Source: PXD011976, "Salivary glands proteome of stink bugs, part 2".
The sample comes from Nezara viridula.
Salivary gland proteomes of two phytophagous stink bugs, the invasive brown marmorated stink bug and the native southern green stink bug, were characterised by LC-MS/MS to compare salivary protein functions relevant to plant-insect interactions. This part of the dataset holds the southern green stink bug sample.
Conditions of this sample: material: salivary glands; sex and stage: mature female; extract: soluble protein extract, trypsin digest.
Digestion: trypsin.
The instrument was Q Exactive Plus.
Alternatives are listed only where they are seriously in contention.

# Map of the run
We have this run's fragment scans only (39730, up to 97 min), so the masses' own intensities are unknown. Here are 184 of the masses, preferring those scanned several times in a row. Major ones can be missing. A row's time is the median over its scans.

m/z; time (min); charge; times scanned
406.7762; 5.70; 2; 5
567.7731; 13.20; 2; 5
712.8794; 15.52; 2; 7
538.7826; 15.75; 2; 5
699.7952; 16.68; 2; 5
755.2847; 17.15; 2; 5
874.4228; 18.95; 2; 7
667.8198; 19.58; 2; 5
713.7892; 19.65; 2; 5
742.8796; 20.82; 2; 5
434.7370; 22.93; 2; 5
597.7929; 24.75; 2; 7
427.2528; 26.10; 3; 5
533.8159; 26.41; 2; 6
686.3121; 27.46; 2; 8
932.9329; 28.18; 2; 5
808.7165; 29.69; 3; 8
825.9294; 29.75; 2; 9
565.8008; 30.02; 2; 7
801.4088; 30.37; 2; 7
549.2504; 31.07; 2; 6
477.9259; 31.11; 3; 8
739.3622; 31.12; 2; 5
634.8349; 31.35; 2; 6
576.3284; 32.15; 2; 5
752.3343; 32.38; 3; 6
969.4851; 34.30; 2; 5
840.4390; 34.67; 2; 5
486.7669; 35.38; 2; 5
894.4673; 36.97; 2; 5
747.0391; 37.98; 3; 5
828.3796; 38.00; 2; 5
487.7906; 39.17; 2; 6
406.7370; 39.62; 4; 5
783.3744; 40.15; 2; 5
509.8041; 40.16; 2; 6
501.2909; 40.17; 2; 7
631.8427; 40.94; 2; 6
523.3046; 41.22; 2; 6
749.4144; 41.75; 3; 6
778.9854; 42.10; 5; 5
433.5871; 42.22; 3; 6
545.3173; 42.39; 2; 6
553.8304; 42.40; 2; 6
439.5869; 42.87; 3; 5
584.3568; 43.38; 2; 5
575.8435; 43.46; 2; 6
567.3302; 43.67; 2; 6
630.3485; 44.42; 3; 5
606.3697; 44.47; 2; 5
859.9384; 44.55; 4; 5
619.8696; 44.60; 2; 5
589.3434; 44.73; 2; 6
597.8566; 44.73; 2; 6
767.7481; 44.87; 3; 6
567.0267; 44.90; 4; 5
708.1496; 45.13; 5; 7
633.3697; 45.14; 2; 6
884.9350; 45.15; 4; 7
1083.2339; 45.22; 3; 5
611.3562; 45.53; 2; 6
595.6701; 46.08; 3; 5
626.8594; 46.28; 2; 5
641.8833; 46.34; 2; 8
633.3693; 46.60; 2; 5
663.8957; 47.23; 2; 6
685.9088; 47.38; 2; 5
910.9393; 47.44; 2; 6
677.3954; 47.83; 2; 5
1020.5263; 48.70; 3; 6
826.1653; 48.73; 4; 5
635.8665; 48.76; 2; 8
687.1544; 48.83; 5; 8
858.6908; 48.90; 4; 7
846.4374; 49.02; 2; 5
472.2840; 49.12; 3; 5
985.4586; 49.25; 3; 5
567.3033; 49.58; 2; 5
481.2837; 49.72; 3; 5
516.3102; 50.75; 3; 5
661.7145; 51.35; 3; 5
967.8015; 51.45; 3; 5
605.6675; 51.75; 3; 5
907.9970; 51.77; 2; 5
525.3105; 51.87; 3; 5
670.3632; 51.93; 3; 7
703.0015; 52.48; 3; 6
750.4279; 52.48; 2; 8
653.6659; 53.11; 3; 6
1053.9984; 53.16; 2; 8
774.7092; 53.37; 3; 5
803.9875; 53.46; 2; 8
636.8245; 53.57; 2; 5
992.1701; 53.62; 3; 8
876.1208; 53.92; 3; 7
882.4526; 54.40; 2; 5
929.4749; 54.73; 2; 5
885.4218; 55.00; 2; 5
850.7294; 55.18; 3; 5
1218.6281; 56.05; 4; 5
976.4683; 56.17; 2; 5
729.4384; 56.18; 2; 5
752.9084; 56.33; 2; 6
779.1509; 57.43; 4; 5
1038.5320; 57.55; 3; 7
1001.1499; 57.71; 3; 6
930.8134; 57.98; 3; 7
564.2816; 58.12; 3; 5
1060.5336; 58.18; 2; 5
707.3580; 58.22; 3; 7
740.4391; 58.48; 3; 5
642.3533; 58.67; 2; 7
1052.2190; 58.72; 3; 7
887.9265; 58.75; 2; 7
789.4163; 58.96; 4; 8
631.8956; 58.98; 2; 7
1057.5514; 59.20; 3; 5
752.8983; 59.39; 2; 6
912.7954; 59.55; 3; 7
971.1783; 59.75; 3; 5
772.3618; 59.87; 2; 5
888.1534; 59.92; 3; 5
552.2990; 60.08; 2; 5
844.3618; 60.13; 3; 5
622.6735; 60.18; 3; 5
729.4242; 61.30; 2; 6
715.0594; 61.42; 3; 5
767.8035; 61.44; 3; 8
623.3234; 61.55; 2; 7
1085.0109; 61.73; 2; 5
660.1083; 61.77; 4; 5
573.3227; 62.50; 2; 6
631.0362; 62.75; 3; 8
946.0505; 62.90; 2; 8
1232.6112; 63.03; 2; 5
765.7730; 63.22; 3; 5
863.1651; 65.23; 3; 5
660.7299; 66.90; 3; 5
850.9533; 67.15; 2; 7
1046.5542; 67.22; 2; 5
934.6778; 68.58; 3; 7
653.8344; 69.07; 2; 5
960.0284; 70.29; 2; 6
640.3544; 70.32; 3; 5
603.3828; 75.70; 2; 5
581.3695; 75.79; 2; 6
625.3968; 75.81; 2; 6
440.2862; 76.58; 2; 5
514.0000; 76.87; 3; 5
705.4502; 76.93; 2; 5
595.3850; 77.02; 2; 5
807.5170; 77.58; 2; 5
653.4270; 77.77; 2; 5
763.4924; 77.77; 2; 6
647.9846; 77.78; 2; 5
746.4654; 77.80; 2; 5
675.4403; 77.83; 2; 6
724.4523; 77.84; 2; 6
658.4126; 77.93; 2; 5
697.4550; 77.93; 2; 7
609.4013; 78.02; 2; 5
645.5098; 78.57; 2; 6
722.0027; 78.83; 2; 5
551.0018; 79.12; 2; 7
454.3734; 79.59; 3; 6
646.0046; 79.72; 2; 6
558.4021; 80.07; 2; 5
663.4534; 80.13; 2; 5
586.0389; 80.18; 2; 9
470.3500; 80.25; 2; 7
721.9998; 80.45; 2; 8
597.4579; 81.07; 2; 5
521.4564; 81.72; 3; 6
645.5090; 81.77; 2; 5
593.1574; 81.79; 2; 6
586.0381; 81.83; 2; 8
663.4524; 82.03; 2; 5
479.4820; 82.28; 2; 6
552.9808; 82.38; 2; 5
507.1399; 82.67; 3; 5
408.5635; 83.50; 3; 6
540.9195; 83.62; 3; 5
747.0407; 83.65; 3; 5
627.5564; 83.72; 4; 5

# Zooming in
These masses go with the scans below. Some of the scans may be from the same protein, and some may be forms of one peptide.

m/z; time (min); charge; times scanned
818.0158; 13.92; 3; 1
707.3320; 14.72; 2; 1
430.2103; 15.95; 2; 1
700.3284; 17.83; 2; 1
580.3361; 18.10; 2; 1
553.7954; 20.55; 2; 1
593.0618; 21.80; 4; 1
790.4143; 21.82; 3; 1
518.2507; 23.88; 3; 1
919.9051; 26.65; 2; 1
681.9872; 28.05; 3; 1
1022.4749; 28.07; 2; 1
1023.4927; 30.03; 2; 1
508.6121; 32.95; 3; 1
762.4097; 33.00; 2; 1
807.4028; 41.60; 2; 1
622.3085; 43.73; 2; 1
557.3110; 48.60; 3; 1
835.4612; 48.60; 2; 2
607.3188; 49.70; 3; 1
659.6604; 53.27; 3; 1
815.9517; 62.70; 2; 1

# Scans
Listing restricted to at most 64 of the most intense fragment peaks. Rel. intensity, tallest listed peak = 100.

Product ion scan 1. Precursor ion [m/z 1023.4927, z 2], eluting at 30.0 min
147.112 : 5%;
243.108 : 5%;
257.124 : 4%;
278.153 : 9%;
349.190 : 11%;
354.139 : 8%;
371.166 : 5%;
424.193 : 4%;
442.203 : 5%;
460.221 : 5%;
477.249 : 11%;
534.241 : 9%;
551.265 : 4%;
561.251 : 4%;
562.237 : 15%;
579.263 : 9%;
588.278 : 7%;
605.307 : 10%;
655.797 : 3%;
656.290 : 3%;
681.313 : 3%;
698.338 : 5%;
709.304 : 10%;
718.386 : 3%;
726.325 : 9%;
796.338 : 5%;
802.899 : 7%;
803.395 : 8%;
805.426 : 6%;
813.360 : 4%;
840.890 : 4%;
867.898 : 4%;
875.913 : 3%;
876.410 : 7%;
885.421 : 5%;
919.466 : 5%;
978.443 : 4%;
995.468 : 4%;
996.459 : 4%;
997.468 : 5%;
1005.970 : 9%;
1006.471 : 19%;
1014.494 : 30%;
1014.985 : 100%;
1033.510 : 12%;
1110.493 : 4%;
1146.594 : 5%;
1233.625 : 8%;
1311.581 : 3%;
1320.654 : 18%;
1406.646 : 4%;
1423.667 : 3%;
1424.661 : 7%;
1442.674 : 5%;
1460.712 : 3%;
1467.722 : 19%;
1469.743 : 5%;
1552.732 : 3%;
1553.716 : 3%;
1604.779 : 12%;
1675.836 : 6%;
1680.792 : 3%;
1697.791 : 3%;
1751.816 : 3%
Identified fragments: -
Likeliest peptide: no reliable match

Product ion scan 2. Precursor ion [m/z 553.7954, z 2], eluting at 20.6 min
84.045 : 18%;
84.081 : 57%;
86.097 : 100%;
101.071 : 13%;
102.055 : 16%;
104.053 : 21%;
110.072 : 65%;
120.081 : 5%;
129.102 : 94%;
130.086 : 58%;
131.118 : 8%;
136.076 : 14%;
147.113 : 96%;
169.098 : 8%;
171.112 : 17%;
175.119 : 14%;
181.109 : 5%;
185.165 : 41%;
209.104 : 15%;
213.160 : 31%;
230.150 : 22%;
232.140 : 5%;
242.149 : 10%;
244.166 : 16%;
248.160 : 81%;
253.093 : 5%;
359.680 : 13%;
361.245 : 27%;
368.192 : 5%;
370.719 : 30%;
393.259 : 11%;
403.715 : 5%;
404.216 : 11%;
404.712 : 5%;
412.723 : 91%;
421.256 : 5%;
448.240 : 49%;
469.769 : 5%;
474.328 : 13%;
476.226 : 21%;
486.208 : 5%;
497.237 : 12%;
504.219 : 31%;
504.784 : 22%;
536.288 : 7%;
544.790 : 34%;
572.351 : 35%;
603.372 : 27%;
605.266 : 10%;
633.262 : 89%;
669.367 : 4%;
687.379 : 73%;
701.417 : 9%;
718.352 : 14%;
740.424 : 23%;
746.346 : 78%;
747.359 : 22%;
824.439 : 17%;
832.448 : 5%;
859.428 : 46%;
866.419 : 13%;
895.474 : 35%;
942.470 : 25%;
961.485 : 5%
Identified fragments: y1 +K (147.11), y2 +T (248.16), y3 +L (361.25), y4 +I (474.33), y5 +E (603.37), y6 +H (740.42), y6^2 (370.72), y8^2 +PT (469.77), b5 (504.22), b6 +E (633.26), b7 +I (746.35), b8 +L (859.43), y1-H2O (129.10), y1-NH3 (130.09), y2-H2O (230.15), b5-H2O (486.21), b9-H2O (942.47), a1 (84.05), a5 (476.23), a6 (605.27), a7 (718.35), parent-H2O^2 (544.79), K-NH3 immonium (84.08), L/I immonium (86.10), Q immonium (101.07), E immonium (102.06), H immonium (110.07)
Likeliest peptide: (pyro)-QGPTHEILTK, probability 99%
Source protein: Uncharacterized protein (NEZAVI_LOCUS11039, A0A9P0MP64)

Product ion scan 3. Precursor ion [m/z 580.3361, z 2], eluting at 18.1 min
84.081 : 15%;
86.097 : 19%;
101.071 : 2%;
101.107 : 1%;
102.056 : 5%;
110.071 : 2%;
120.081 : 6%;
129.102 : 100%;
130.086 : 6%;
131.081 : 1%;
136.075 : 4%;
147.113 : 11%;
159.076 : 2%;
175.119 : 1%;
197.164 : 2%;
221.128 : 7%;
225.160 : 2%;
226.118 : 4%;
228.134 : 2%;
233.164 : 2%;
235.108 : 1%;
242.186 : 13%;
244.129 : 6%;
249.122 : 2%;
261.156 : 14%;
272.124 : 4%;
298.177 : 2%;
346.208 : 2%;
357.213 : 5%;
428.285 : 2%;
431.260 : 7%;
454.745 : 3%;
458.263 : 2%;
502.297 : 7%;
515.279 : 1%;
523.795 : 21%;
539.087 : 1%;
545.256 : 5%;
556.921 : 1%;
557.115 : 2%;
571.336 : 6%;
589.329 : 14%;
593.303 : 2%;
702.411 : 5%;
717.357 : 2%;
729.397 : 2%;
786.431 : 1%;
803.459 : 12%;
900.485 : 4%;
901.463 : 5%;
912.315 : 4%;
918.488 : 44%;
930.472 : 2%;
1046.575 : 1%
Identified fragments: y1 +K (147.11), y2 +N (261.16), y4 +GI (431.26), y5 +A (502.30), y6 +S (589.33), y7 +L (702.41), y8 +T (803.46), y9 +D (918.49), y10 +K (1046.58), y10^2 (523.80), b2 +LK (242.19), b3 +D (357.21), b4 +T (458.26), b5 +L (571.34), b8 +SAG (786.43), y1-H2O (129.10), y1-NH3 (130.09), y2-NH3 (244.13), y9-H2O (900.49), y9-NH3 (901.46), y10-NH3^2 (515.28), b2-NH3 (225.16), SA-CO internal (131.08), SA internal (159.08), IN internal (228.13), K-NH3 immonium (84.08), L/I immonium (86.10), K immonium (101.11)
Likeliest peptide: LKDTLSAGINK, probability 99%
Source protein: Uncharacterized protein (NEZAVI_LOCUS11039, A0A9P0MP64)

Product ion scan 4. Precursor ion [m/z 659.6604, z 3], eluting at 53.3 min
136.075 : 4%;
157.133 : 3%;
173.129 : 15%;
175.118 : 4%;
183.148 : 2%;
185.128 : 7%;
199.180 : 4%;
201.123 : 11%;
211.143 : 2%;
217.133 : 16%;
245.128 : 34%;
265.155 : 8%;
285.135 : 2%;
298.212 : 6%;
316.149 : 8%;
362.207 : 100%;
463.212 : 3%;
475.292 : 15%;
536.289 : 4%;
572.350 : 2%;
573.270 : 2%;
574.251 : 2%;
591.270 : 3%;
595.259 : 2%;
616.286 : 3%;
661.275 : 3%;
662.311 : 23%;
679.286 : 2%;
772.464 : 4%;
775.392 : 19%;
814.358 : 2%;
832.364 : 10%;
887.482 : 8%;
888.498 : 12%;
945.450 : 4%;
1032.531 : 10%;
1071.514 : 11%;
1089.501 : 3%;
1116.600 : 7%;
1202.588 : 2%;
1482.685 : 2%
Identified fragments: y4 (463.21), y5 +Q (591.27), y6 +A (662.31), y7 +L (775.39), y10 +GSL (1032.53), b2 +FH (285.14), b5 +SML (616.29), b7 +SE (832.36), b8 +I (945.45), b10 +GS (1089.50), b11 +L (1202.59), y5-H2O (573.27), y5-NH3 (574.25), b7-H2O (814.36), LLA internal (298.21)
Likeliest peptide: FHSMLSEIGSLLAQNSDK, probability 99%
Source protein: Alpha-taxilin (NEZAVI_LOCUS11312, A0A9P0MPI2)

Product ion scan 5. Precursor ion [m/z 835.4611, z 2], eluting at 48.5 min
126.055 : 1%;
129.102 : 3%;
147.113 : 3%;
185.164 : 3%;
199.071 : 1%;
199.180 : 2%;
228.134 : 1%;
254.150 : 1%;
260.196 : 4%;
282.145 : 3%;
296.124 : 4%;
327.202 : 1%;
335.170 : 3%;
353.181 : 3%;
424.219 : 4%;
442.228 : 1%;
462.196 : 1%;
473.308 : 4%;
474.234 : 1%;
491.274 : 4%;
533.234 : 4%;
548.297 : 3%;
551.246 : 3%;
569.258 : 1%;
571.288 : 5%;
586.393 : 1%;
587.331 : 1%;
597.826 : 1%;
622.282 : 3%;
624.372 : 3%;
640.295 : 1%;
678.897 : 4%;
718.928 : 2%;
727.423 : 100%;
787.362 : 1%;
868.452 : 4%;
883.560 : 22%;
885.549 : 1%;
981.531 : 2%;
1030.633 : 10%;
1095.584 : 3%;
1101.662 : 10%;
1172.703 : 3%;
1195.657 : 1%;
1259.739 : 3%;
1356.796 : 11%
Identified fragments: y1 +K (147.11), y2 +L (260.20), y4 +NV (473.31), y5 +I (586.39), y8 +PTV (883.56), y9 +F (1030.63), y10 +A (1101.66), y11 +A (1172.70), y12 +S (1259.74), y13 +P (1356.80), y13^2 (678.90), y14^2 +P (727.42), b6 (569.26), b7 +A (640.30), b8 +F (787.36), y1-H2O (129.10), b2-H2O (199.07), b3-H2O (296.12), b6-H2O (551.25), b7-H2O (622.28), IN internal (228.13), SPP internal (282.15), VIN internal (327.20), PPSA internal (353.18), PPSAA internal (424.22), PSAAF internal (474.23), PPSAAF internal (571.29), PTVINV internal (624.37)
Likeliest peptide: ESPPSAAFPTVINVLK, probability 99%
Source protein: Uncharacterized protein (NEZAVI_LOCUS11039, A0A9P0MP64)

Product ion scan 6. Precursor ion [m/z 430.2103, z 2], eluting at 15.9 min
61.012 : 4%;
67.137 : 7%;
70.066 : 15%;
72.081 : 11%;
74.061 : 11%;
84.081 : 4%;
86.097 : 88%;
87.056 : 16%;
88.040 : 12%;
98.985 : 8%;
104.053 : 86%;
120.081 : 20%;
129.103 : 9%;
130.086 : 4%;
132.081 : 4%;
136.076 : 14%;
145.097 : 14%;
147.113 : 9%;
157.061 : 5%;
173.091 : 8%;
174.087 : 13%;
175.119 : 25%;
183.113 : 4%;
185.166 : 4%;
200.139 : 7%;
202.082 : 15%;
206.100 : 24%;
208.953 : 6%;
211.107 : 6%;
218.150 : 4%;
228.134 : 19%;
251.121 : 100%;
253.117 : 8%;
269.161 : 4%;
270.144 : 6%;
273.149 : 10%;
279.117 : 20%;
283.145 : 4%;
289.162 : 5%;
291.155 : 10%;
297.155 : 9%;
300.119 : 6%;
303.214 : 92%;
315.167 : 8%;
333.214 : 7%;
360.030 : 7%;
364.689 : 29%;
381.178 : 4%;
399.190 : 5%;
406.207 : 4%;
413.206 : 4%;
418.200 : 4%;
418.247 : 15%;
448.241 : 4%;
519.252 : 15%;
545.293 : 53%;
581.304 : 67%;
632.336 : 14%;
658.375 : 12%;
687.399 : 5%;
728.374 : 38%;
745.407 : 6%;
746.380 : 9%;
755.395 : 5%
Identified fragments: -
Likeliest peptide: none found

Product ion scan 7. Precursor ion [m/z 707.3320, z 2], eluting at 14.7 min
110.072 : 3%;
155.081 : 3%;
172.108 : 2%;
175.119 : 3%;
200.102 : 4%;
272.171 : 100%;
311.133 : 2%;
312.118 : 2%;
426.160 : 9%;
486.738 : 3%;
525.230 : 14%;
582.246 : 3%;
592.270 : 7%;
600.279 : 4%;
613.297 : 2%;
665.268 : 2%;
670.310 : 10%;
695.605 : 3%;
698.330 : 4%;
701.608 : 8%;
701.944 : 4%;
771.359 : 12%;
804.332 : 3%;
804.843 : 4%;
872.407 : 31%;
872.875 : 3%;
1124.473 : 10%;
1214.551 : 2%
Identified fragments: y1 +R (175.12), y2 +P (272.17), y5 +PED (613.30), y6 +G (670.31), y7 +T (771.36), y8 +T (872.41), y11 +ENV (1214.55), b2 +QA (200.10), b3-H2O (311.13), b3-NH3 (312.12), b4-NH3 (426.16), b5-NH3 (525.23), b11-H2O (1124.47), a2 (172.11), parent-H2O^2 (698.33), GP internal (155.08)
Likeliest peptide: QAENVTTGPEDPR, probability 99%
Source protein: Uncharacterized protein (NEZAVI_LOCUS11039, A0A9P0MP64)

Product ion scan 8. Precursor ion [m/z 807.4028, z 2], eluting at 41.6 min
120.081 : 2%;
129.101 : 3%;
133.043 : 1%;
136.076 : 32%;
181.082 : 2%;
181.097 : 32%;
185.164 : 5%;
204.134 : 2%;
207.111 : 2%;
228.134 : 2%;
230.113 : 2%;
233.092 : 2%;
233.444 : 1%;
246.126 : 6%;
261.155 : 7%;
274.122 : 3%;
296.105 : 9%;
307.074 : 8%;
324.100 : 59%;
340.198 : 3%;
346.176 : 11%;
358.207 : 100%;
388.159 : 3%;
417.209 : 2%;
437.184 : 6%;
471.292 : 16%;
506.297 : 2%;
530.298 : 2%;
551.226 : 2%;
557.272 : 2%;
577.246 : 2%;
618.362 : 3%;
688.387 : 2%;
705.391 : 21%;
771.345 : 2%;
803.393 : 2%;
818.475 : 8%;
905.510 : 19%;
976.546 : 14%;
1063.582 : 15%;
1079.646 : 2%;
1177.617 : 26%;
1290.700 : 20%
Identified fragments: y2 +GK (204.13), y3 +G (261.16), y4 +P (358.21), y5 +L (471.29), y6 +F (618.36), y7 +S (705.39), y8 +I (818.48), y9 +S (905.51), y10 +A (976.55), y11 +S (1063.58), y12 +N (1177.62), y13 +I (1290.70), b2 +YC(cam) (324.10), b3 +I (437.18), b4 +N (551.23), y1-H2O (129.10), y4-H2O (340.20), a2 (296.11), IN internal (228.13), C(cam)I-CO internal (246.13), C(cam)I internal (274.12), F immonium (120.08), C(cam) immonium (133.04), Y immonium (136.08)
Likeliest peptide: YC(cam)INSASISFLPGGK, probability 99%
Source protein: Peptide-methionine (R)-S-oxide reductase (NEZAVI_LOCUS12200, A0A9P0MSQ0)

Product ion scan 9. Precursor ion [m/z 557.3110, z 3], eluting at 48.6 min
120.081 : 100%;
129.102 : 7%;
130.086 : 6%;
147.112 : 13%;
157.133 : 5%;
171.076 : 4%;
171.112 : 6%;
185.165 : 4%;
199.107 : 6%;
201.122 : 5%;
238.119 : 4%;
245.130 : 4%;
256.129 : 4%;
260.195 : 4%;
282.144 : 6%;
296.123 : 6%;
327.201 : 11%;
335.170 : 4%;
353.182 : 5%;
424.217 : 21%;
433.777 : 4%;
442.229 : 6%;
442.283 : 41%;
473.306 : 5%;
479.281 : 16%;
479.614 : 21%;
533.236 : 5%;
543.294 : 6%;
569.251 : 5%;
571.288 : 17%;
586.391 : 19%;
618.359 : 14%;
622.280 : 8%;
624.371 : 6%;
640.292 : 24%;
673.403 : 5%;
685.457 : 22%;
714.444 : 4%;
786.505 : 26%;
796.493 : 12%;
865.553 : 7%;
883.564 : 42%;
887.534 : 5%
The same neutral mass as scan 5, in a different charge state and at about the same time. The peaks in common include that scan's b6, b7, y1, y2, y4, y5 and y8.
Identified fragments: y1 +K (147.11), y2 +L (260.20), y4 +NV (473.31), y5 +I (586.39), y6 +V (685.46), y7 +T (786.51), y8 +P (883.56), y8^2 (442.28), b6 (569.25), b7 +A (640.29), y1-H2O (129.10), y1-NH3 (130.09), y8-H2O (865.55), b3-H2O (296.12), b7-H2O (622.28), PT-CO internal (171.11), PT internal (199.11), TV internal (201.12), PSA-H2O internal (238.12), PSA internal (256.13), SPP internal (282.14), VIN internal (327.20), PPSA internal (353.18), PPSAA internal (424.22), PPSAAF internal (571.29), PTVINV internal (624.37), F immonium (120.08)
Likeliest peptide: ESPPSAAFPTVINVLK, probability 99%
Source protein: Uncharacterized protein (NEZAVI_LOCUS11039, A0A9P0MP64)

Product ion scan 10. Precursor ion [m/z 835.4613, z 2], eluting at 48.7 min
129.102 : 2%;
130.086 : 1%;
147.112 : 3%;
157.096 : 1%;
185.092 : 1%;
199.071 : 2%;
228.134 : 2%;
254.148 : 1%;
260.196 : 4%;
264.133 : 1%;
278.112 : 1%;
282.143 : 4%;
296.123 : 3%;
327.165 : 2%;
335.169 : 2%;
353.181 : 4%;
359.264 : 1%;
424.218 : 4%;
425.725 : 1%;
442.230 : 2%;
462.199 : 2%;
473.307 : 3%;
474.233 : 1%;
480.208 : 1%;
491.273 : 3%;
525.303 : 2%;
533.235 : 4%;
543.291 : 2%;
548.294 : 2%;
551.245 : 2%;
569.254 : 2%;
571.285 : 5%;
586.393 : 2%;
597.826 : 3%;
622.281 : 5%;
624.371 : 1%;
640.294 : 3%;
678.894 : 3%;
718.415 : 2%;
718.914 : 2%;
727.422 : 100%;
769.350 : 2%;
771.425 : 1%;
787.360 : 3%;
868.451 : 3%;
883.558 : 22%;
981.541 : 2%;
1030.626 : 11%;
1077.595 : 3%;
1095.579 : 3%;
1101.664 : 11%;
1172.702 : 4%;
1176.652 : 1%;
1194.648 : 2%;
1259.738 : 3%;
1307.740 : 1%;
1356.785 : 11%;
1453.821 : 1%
Same precursor as scan 5 and at about the same time. Shared peaks include scan 5's y8, y9, y10, y11, y12, y13, y13^2 and y14^2.
Identified fragments: y1 +K (147.11), y2 +L (260.20), y3 +V (359.26), y4 +N (473.31), y5 +I (586.39), y8 +PTV (883.56), y9 +F (1030.63), y10 +A (1101.66), y11 +A (1172.70), y12 +S (1259.74), y13 +P (1356.79), y13^2 (678.89), y14^2 +P (727.42), b6 (569.25), b7 +A (640.29), b8 +F (787.36), y1-H2O (129.10), y1-NH3 (130.09), y14-H2O^2 (718.42), y14-NH3^2 (718.91), b2-H2O (199.07), b3-H2O (296.12), b5-H2O (480.21), b6-H2O (551.25), b7-H2O (622.28), b8-H2O (769.35), SP-CO internal (157.10), SP internal (185.09), IN internal (228.13), SPP-H2O internal (264.13), SPP internal (282.14), PSAA internal (327.17), PPSA internal (353.18), PPSAA internal (424.22), PSAAF internal (474.23), PTVIN internal (525.30), PPSAAF internal (571.29), PTVINV internal (624.37)
Likeliest peptide: ESPPSAAFPTVINVLK, probability 99%
Source protein: Uncharacterized protein (NEZAVI_LOCUS11039, A0A9P0MP64)

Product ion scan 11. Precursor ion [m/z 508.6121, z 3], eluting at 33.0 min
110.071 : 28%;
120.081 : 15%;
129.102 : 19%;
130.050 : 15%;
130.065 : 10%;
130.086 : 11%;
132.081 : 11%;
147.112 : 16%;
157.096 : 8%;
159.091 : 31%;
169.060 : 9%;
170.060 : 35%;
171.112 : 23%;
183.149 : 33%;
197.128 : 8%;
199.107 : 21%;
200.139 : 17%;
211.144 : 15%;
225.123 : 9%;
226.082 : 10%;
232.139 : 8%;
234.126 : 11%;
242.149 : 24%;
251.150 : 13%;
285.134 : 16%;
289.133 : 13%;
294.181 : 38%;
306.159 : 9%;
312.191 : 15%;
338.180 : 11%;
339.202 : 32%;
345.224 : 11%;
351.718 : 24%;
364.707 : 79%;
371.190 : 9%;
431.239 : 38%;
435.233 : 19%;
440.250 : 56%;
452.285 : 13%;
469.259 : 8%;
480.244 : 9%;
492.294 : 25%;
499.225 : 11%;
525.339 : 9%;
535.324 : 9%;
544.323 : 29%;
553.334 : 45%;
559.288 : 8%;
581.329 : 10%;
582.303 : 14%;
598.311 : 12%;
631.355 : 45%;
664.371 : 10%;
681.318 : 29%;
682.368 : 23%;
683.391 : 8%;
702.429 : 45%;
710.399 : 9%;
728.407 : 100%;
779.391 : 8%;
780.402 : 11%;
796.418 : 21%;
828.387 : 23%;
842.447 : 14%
Identified fragments: y1 +K (147.11), y2 +F (294.18), y3 +H (431.24), y4 +I (544.32), y5 +S (631.36), y6 +P (728.41), y6^2 (364.71), y7 +N (842.45), b2 +TP (199.11), b3 +I (312.19), b4 +Q (440.25), b5 +L (553.33), b6 +E (682.37), b7 +N (796.42), y1-H2O (129.10), y1-NH3 (130.09), y6-H2O (710.40), y10-NH3^2 (598.31), b5-H2O (535.32), b6-H2O (664.37), b7-NH3 (779.39), a2 (171.11), a5 (525.34), PI-CO internal (183.15), PI internal (211.14), IQ internal (242.15), IH internal (251.15), HF internal (285.13), SIH internal (338.18), PIQ internal (339.20), QLE internal (371.19), PSIH internal (435.23), PIQL internal (452.29), PIQLE internal (581.33), PSIHF internal (582.30), H immonium (110.07), F immonium (120.08)
Likeliest peptide: TPIQLENPSIHFK, probability 98%
Source protein: Uncharacterized protein (NEZAVI_LOCUS11039, A0A9P0MP64)

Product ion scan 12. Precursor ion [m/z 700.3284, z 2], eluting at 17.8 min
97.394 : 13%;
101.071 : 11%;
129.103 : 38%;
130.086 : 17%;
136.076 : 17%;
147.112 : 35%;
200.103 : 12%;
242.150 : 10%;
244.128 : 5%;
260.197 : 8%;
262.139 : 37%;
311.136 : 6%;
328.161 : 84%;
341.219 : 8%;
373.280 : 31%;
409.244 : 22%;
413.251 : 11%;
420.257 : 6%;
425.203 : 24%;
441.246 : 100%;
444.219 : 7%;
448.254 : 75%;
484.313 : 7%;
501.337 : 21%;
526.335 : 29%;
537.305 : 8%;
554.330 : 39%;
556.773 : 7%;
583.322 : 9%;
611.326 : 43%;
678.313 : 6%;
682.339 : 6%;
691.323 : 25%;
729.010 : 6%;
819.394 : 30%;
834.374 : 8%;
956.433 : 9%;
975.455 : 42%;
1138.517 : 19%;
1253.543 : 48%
Identified fragments: y1 +K (147.11), y2 +D (262.14), y3 +Y (425.20), y8 (956.43), y9^2 +R (556.77), b4 (444.22), b9 (975.46), b10 +Y (1138.52), b11 +D (1253.54), y1-H2O (129.10), y1-NH3 (130.09), y2-H2O (244.13), parent-H2O^2 (691.32), Y immonium (136.08)
Likeliest peptide: GTERPFTGEYDK, probability 90%
Source protein: Peptide-methionine (R)-S-oxide reductase (NEZAVI_LOCUS12200, A0A9P0MSQ0)

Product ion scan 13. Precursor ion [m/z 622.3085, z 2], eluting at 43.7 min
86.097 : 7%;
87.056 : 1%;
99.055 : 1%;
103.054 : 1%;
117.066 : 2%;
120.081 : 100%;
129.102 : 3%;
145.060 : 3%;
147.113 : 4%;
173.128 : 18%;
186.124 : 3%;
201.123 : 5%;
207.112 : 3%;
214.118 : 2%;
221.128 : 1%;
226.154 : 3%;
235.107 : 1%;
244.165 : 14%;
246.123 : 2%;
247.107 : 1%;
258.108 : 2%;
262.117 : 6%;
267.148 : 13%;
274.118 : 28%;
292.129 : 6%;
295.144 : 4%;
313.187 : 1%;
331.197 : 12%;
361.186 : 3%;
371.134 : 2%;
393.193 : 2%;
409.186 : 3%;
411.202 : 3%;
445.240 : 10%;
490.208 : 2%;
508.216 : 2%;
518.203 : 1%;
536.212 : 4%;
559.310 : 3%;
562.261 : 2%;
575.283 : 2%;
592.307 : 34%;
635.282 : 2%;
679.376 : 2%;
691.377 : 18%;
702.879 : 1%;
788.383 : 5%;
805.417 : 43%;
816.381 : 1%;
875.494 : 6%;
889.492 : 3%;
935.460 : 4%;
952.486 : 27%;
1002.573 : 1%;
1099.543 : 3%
Identified fragments: y1 +K (147.11), y2 +P (244.17), y3 +S (331.20), y4 +N (445.24), y5 +F (592.31), y6 +V (691.38), y7 +N (805.42), y8 +F (952.49), b2 +GS (145.06), b3 +F (292.13), y1-H2O (129.10), y2-H2O (226.15), y3-H2O (313.19), y5-NH3 (575.28), y8-NH3 (935.46), b3-H2O (274.12), b5-NH3 (536.21), b6-NH3 (635.28), a2 (117.07), NV-CO internal (186.12), SF-CO internal (207.11), NV internal (214.12), SF internal (235.11), FN internal (262.12), FF-CO internal (267.15), FF internal (295.14), FNV internal (361.19), FFN internal (409.19), N immonium (87.06), F immonium (120.08)
Likeliest peptide: GSFFNVFNSPK, probability 99%
Source protein: Uncharacterized protein (NEZAVI_LOCUS11039, A0A9P0MP64)

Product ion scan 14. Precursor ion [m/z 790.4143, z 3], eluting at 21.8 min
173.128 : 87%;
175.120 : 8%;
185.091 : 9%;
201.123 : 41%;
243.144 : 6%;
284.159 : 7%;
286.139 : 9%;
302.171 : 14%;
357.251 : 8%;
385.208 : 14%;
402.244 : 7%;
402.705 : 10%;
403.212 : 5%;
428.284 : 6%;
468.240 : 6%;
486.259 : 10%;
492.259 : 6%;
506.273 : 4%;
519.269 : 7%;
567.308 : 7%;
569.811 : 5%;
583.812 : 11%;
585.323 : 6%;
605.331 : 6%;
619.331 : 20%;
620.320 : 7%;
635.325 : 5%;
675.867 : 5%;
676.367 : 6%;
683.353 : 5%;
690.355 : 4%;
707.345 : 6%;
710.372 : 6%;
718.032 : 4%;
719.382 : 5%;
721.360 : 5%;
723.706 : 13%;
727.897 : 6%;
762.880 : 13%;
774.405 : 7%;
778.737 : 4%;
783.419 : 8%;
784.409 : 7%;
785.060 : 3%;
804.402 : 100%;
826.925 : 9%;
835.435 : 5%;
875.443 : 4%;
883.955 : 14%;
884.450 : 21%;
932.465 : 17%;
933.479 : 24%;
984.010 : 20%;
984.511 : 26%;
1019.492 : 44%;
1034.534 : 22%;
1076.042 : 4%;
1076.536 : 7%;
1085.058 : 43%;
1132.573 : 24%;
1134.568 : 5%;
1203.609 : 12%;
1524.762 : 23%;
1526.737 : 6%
Identified fragments: y1 +R (175.12), y4 +SVM (492.26), y5 +Q (620.32), y6 +S (707.35), y7 +P (804.40), y7^2 (402.71), y8 +Q (932.47), y9 +S (1019.49), y10 +L (1132.57), y11 +A (1203.61), y14 +PSH (1524.76), y14^2 (762.88), y15^2 +K (826.93), y16^2 +N (883.96), y17^2 +V (933.48), y18^2 +T (984.01), y19^2 +T (1034.53), y20^2 +T (1085.06), y20^3 (723.71), b2 +SI (201.12), b3 +T (302.17), b4 +T (403.21), b11^2 (583.81), b12^2 +A (619.33), b13^2 +L (675.87), b14^2 +S (719.38), b15^2 +Q (783.42), b17^2 +PS (875.44), y20-H2O^2 (1076.04), y20-NH3^2 (1076.54), b3-H2O (284.16), b4-H2O (385.21), b5-H2O (486.26), b6-H2O (585.32), b10-H2O^2 (506.27), b14-H2O^2 (710.37), b15-H2O^2 (774.41), a2 (173.13), parent-H2O^3 (784.41), PS internal (185.09), NK internal (243.14), b13^2 M+1 (676.37), y16^2 M+1 (884.45), y18^2 M+1 (984.51)
Likeliest peptide: SITTTVNKPSHALSQPSQSVMR, probability 99%
Source protein: Uncharacterized protein (NEZAVI_LOCUS11039, A0A9P0MP64)

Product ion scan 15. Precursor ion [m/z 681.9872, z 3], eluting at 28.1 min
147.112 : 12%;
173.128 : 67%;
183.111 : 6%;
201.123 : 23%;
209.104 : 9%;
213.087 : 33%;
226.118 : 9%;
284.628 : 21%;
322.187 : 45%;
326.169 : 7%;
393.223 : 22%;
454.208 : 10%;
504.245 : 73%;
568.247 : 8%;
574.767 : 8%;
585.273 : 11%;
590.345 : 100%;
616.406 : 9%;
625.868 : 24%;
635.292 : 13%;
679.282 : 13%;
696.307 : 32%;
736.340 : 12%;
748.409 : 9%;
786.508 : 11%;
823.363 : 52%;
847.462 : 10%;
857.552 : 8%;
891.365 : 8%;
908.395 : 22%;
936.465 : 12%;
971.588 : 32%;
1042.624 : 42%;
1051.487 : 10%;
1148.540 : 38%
Identified fragments: y1 +K (147.11), y4 +PME (504.25), y5 +M (635.29), y6 +T (736.34), y7 +S (823.36), y8 +I (936.47), y9 +D (1051.49), y10 +P (1148.54), y10^2 (574.77), b2 +SI (201.12), b2-H2O (183.11), a2 (173.13), PDI internal (326.17), PQNN internal (454.21), PQNNN internal (568.25), PQNNNQ internal (696.31)
Likeliest peptide: SIPQNNNQPDISTMPMEK, probability 99%
Source protein: Uncharacterized protein (NEZAVI_LOCUS11039, A0A9P0MP64)

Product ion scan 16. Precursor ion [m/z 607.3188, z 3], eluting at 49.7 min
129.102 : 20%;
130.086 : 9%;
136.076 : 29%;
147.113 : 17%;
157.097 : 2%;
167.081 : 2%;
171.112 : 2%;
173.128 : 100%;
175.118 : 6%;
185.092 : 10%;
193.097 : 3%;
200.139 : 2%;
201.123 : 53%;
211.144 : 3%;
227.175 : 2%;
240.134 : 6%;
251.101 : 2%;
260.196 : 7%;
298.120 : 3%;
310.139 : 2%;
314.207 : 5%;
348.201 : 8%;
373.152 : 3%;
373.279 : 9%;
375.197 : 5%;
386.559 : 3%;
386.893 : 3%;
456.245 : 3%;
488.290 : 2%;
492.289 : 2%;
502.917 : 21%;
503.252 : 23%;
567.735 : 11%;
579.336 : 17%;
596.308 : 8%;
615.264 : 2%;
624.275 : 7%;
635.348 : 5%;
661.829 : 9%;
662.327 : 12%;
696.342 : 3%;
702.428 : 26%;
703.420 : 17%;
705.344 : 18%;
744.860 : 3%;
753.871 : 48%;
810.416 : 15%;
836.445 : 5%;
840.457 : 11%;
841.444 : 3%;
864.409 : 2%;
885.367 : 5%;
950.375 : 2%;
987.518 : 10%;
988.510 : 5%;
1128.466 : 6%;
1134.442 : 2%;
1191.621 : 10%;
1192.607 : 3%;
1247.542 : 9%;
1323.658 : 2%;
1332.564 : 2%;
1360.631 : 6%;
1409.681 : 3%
Identified fragments: y1 +K (147.11), y2 +I (260.20), y3 +L (373.28), y7 (840.46), y8 +F (987.52), y10 +GF (1191.62), y10^2 (596.31), y11^2 +M (661.83), y12 +S (1409.68), y12^2 (705.34), y13^2 +P (753.87), y13^3 (502.92), y14^2 +L (810.42), b2 +SI (201.12), b3 +L (314.21), y1-H2O (129.10), y1-NH3 (130.09), y12-H2O^2 (696.34), y13-H2O^2 (744.86), a2 (173.13), PS-CO internal (157.10), PS-H2O internal (167.08), PS internal (185.09), LP internal (211.14), IL internal (227.18), PSMG internal (373.15), y13^3 M+1 (503.25), y11^2 M+1 (662.33)
Likeliest peptide: SILPSMGFFHNTDLIK, probability 99%
Source protein: Uncharacterized protein (NEZAVI_LOCUS11039, A0A9P0MP64)

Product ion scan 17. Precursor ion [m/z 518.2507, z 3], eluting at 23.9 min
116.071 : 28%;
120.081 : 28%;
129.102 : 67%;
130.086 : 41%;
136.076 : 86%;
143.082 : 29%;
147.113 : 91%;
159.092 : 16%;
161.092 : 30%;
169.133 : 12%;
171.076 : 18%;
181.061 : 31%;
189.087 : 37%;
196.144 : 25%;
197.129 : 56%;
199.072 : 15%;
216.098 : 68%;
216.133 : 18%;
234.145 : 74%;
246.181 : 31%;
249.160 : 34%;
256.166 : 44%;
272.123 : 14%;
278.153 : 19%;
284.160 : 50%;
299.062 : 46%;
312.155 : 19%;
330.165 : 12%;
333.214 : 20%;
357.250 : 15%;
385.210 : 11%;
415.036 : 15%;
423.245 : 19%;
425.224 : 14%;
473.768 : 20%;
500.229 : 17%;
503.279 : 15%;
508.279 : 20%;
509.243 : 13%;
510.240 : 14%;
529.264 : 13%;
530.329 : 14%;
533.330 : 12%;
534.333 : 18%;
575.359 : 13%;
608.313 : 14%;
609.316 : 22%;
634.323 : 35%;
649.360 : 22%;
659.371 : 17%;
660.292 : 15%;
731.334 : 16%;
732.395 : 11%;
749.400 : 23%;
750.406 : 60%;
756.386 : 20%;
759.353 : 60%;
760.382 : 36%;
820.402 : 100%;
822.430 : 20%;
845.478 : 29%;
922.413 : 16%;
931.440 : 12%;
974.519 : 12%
Identified fragments: -
Likeliest peptide: no reliable match
Seems to contain ions of: KAEAEMAYELQAAK/3 at m/z 518.26, with y1 (147.11), b5 (529.26), y5 (530.33), y6 (659.37), b7 (731.33), y7 (822.43)

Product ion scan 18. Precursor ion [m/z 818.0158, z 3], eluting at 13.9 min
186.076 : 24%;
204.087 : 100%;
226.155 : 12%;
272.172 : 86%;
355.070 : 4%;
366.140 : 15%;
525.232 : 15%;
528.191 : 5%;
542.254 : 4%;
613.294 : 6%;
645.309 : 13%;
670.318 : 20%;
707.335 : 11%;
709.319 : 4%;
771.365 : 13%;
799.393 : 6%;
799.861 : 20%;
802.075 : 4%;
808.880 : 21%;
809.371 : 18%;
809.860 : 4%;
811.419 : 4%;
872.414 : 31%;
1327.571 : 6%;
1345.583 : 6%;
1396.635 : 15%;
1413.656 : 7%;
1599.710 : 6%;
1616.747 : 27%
Identified fragments: y2 +PR (272.17), y5 +PED (613.29), y6 +G (670.32), y7 +T (771.37), y8 +T (872.41), b5 (542.25), b5-NH3 (525.23), ox HexNAc-H2O (186.08), ox HexNAc (204.09), ox HexHexNAc (366.14), ox Hex2HexNAc (528.19), Y0^2 (707.34), Y1^2 (808.88), Y0 (1413.66), Y1 (1616.75)
Likeliest peptide: QAENVTTGPEDPR, glycosylated (about 1038 Da of glycan, composition uncertain), probability 90%
Source protein: Uncharacterized protein (NEZAVI_LOCUS11039, A0A9P0MP64)

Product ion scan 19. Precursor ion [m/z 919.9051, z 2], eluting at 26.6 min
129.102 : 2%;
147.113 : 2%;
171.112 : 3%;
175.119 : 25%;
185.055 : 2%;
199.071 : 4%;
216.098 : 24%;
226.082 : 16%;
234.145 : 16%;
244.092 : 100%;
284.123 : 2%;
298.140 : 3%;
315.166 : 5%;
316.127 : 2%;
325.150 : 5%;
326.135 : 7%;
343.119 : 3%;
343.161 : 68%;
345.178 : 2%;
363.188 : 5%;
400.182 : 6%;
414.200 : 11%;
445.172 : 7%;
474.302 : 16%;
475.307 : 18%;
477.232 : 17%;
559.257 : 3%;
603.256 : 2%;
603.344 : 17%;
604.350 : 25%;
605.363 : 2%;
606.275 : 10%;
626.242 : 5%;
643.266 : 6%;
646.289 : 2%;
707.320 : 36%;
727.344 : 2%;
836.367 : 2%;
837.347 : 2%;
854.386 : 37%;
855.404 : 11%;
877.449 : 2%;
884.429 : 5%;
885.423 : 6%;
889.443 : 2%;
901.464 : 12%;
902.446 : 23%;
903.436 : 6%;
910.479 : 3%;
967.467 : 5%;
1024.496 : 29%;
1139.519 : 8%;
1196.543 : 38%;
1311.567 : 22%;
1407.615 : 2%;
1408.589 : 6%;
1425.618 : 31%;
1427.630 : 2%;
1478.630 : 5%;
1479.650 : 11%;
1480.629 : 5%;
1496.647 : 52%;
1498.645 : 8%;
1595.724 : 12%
Identified fragments: y1 +K (147.11), y2 +S (234.15), y3 +E (363.19), y4 +N (477.23), y5 +E (606.28), y6 +T (707.32), y7 +F (854.39), y8 +L (967.47), y9 +G (1024.50), y10 +D (1139.52), y11 +G (1196.54), y12 +D (1311.57), y13 +N (1425.62), y14 +A (1496.65), y15 +V (1595.72), b2 +NE (244.09), b3 +V (343.16), b4 +A (414.20), b6 +ND (643.27), y1-H2O (129.10), y3-H2O (345.18), y13-H2O (1407.62), y13-NH3 (1408.59), y14-H2O (1478.63), b2-H2O (226.08), b3-H2O (325.15), b3-NH3 (326.14), b6-NH3 (626.24), a2 (216.10), a3 (315.17), VA internal (171.11), VAND internal (400.18)
Likeliest peptide: NEVANDGDGLFTENESK, probability 99%
Source protein: Uncharacterized protein (NEZAVI_LOCUS11039, A0A9P0MP64)

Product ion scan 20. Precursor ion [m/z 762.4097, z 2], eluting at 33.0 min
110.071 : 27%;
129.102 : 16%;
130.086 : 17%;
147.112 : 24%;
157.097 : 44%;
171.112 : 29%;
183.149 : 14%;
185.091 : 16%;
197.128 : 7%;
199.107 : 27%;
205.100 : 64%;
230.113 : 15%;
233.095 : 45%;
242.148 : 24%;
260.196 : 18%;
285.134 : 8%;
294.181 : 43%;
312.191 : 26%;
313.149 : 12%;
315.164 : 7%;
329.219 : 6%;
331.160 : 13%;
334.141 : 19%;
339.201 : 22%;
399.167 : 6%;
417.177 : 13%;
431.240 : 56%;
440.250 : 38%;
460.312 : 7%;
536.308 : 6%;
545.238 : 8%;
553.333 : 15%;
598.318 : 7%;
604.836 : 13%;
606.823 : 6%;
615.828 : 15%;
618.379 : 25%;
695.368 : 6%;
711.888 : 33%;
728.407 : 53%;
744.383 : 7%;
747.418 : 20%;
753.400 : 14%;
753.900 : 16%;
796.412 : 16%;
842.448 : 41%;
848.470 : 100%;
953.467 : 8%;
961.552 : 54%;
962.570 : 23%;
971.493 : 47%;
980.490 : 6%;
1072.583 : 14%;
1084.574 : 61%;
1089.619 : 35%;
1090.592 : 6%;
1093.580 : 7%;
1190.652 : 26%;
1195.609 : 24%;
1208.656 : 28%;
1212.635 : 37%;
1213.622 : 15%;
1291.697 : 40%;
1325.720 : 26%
The same neutral mass as scan 11, at another charge and at about the same time. Recurring here: scan 11's b4, b5, b7, y1, y2, y3, y6 and y7.
Identified fragments: y1 +K (147.11), y2 +F (294.18), y3 +H (431.24), y6 +PSI (728.41), y7 +N (842.45), y8 +E (971.49), y9 +L (1084.57), y10 +Q (1212.64), y10^2 (606.82), y11 +I (1325.72), y12^2 +P (711.89), b2 +TP (199.11), b3 +I (312.19), b4 +Q (440.25), b5 +L (553.33), b7 +EN (796.41), b10 +PSI (1093.58), b11^2 +H (615.83), y1-H2O (129.10), y1-NH3 (130.09), y10-NH3 (1195.61), b5-NH3 (536.31), b11-NH3 (1213.62), a2 (171.11), parent-H2O^2 (753.40), parent-NH3^2 (753.90), PS-CO internal (157.10), PS internal (185.09), IQ internal (242.15), HF internal (285.13), PIQ internal (339.20), PIQLEN internal (695.37), H immonium (110.07)
Likeliest peptide: TPIQLENPSIHFK, probability 90%
Source protein: Uncharacterized protein (NEZAVI_LOCUS11039, A0A9P0MP64)

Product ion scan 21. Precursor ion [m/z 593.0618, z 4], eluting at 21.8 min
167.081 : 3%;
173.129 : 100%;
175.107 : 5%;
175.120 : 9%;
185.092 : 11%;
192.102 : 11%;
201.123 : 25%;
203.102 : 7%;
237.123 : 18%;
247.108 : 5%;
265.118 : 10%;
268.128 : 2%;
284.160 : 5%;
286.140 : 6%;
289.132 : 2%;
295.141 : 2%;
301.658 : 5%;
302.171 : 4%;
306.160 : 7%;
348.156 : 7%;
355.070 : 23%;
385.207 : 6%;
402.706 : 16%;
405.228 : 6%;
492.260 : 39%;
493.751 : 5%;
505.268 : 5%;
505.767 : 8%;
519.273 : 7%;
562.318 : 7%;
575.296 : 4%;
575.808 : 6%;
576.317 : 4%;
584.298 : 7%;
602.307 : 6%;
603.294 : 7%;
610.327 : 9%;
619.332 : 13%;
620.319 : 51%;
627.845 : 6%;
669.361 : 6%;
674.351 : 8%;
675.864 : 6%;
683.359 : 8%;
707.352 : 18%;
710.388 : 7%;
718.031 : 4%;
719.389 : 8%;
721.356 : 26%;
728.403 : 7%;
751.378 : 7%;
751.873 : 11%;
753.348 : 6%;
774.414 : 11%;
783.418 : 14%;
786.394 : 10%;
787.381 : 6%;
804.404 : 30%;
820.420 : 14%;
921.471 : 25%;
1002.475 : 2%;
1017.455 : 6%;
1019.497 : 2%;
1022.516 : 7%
The same neutral mass as scan 14, at another charge and at about the same time. The peaks in common include that scan's b15^2, y1, y4, y5, y6, y7, y7^2 and y9.
Identified fragments: y1 +R (175.12), y2 +M (306.16), y3 +V (405.23), y4 +S (492.26), y5 +Q (620.32), y6 +S (707.35), y7 +P (804.40), y7^2 (402.71), y9 +SQ (1019.50), y11^2 +AL (602.31), b2 +SI (201.12), b3 +T (302.17), b12^2 (619.33), b14^2 +LS (719.39), b15^2 +Q (783.42), y2-NH3 (289.13), y5-NH3 (603.29), y5-H2O^2 (301.66), y7-H2O (786.39), y7-NH3 (787.38), y9-NH3 (1002.48), b3-H2O (284.16), b4-H2O (385.21), b11-NH3^2 (575.30), b12-H2O^2 (610.33), b14-H2O^2 (710.39), b15-H2O^2 (774.41), a2 (173.13), PS-H2O internal (167.08), TT-CO internal (175.11), PS internal (185.09), TT internal (203.10)
Likeliest peptide: SITTTVNKPSHALSQPSQSVMR, probability 99%
Source protein: Uncharacterized protein (NEZAVI_LOCUS11039, A0A9P0MP64)
Apparently also in the isolation window: YTTVC(cam)VEVSK/2 at m/z 593.30, with b2 (265.12), y6 (721.36), y7 (820.42), y8 (921.47), y9 (1022.52)

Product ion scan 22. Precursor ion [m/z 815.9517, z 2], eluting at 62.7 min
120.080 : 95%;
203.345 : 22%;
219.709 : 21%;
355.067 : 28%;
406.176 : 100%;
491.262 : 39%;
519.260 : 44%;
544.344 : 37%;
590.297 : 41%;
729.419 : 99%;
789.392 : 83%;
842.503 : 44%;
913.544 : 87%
Identified fragments: y5 (544.34), y7 +GQ (729.42), y8 +L (842.50), y9 +A (913.54), b3 +(pyro)-QFF (406.18), b4 +L (519.26), b5 +A (590.30), b7 +QA (789.39), a4 (491.26), F immonium (120.08)
Likeliest peptide: (pyro)-QFFLAQALGQGVQLK, probability 99%
Source protein: Uncharacterized protein (NEZAVI_LOCUS11039, A0A9P0MP64)

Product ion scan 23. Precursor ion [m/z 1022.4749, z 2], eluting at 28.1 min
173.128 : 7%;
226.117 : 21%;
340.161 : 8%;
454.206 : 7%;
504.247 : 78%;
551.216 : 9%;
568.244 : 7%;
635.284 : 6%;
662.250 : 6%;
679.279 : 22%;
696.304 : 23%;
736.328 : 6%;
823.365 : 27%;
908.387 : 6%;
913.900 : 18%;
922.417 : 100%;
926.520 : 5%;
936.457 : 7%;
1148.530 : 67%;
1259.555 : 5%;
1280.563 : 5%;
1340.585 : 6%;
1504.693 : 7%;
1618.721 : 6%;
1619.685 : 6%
The same neutral mass as scan 15, at another charge and at about the same time. Shared peaks include that scan's y4, y5, y6, y7, y8 and y10.
Identified fragments: y4 (504.25), y5 +M (635.28), y6 +T (736.33), y7 +S (823.37), y8 +I (936.46), y10 +PD (1148.53), y13 +NNQ (1504.69), y14 +N (1618.72), y16^2 +PQ (922.42), y11-NH3 (1259.56), y16-NH3^2 (913.90), a2 (173.13), PQ internal (226.12), PQN internal (340.16), PQNN internal (454.21), PQNNN internal (568.24), PQNNNQ internal (696.30)
Likeliest peptide: SIPQNNNQPDISTMPMEK, probability 99%
Source protein: Uncharacterized protein (NEZAVI_LOCUS11039, A0A9P0MP64)

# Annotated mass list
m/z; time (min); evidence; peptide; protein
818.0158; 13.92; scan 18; QAENVTTGPEDPR plus an N-glycan near 1038 Da; its composition is open; Uncharacterized protein (A0A9P0MP64)
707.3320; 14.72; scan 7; QAENVTTGPEDPR; Uncharacterized protein (A0A9P0MP64)
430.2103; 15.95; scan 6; unlabelled; -
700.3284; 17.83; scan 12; GTERPFTGEYDK; Peptide-methionine (R)-S-oxide reductase (A0A9P0MSQ0)
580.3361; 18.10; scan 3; LKDTLSAGINK; Uncharacterized protein (A0A9P0MP64)
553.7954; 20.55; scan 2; (pyro)-QGPTHEILTK; Uncharacterized protein (A0A9P0MP64)
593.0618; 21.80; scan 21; SITTTVNKPSHALSQPSQSVMR; Uncharacterized protein (A0A9P0MP64)
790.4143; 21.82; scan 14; SITTTVNKPSHALSQPSQSVMR; Uncharacterized protein (A0A9P0MP64)
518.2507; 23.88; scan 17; unlabelled; -
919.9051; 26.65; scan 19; NEVANDGDGLFTENESK; Uncharacterized protein (A0A9P0MP64)
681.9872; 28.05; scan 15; SIPQNNNQPDISTMPMEK; Uncharacterized protein (A0A9P0MP64)
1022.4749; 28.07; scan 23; SIPQNNNQPDISTMPMEK; Uncharacterized protein (A0A9P0MP64)
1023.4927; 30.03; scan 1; unlabelled; -
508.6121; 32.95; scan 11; TPIQLENPSIHFK; Uncharacterized protein (A0A9P0MP64)
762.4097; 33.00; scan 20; TPIQLENPSIHFK; Uncharacterized protein (A0A9P0MP64)
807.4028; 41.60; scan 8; YC(cam)INSASISFLPGGK; Peptide-methionine (R)-S-oxide reductase (A0A9P0MSQ0)
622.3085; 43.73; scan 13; GSFFNVFNSPK; Uncharacterized protein (A0A9P0MP64)
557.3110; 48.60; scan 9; ESPPSAAFPTVINVLK; Uncharacterized protein (A0A9P0MP64)
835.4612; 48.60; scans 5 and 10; ESPPSAAFPTVINVLK; Uncharacterized protein (A0A9P0MP64)
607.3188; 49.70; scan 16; SILPSMGFFHNTDLIK; Uncharacterized protein (A0A9P0MP64)
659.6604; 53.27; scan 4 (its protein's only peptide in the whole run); FHSMLSEIGSLLAQNSDK; Alpha-taxilin (A0A9P0MPI2) (rests on one peptide)
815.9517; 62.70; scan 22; (pyro)-QFFLAQALGQGVQLK; Uncharacterized protein (A0A9P0MP64)

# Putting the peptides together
- Scans 2, 3, 5, 7, 9, 10, 11, 13, 14, 15, 16, 18, 19, 20, 21, 22 and 23: 11 peptides of Uncharacterized protein (NEZAVI_LOCUS11039, A0A9P0MP64). These scans cover residues 30-44, 46-62, 135-144, 282-292, 312-345, 379-391, 422-432, 460-475, 524-545 and 549-561 of its 3951 residues.
- Scans 8 and 12: 2 peptides of Peptide-methionine (R)-S-oxide reductase (NEZAVI_LOCUS12200, A0A9P0MSQ0). These scans cover residues 81-92 and 184-198 of its 202 residues.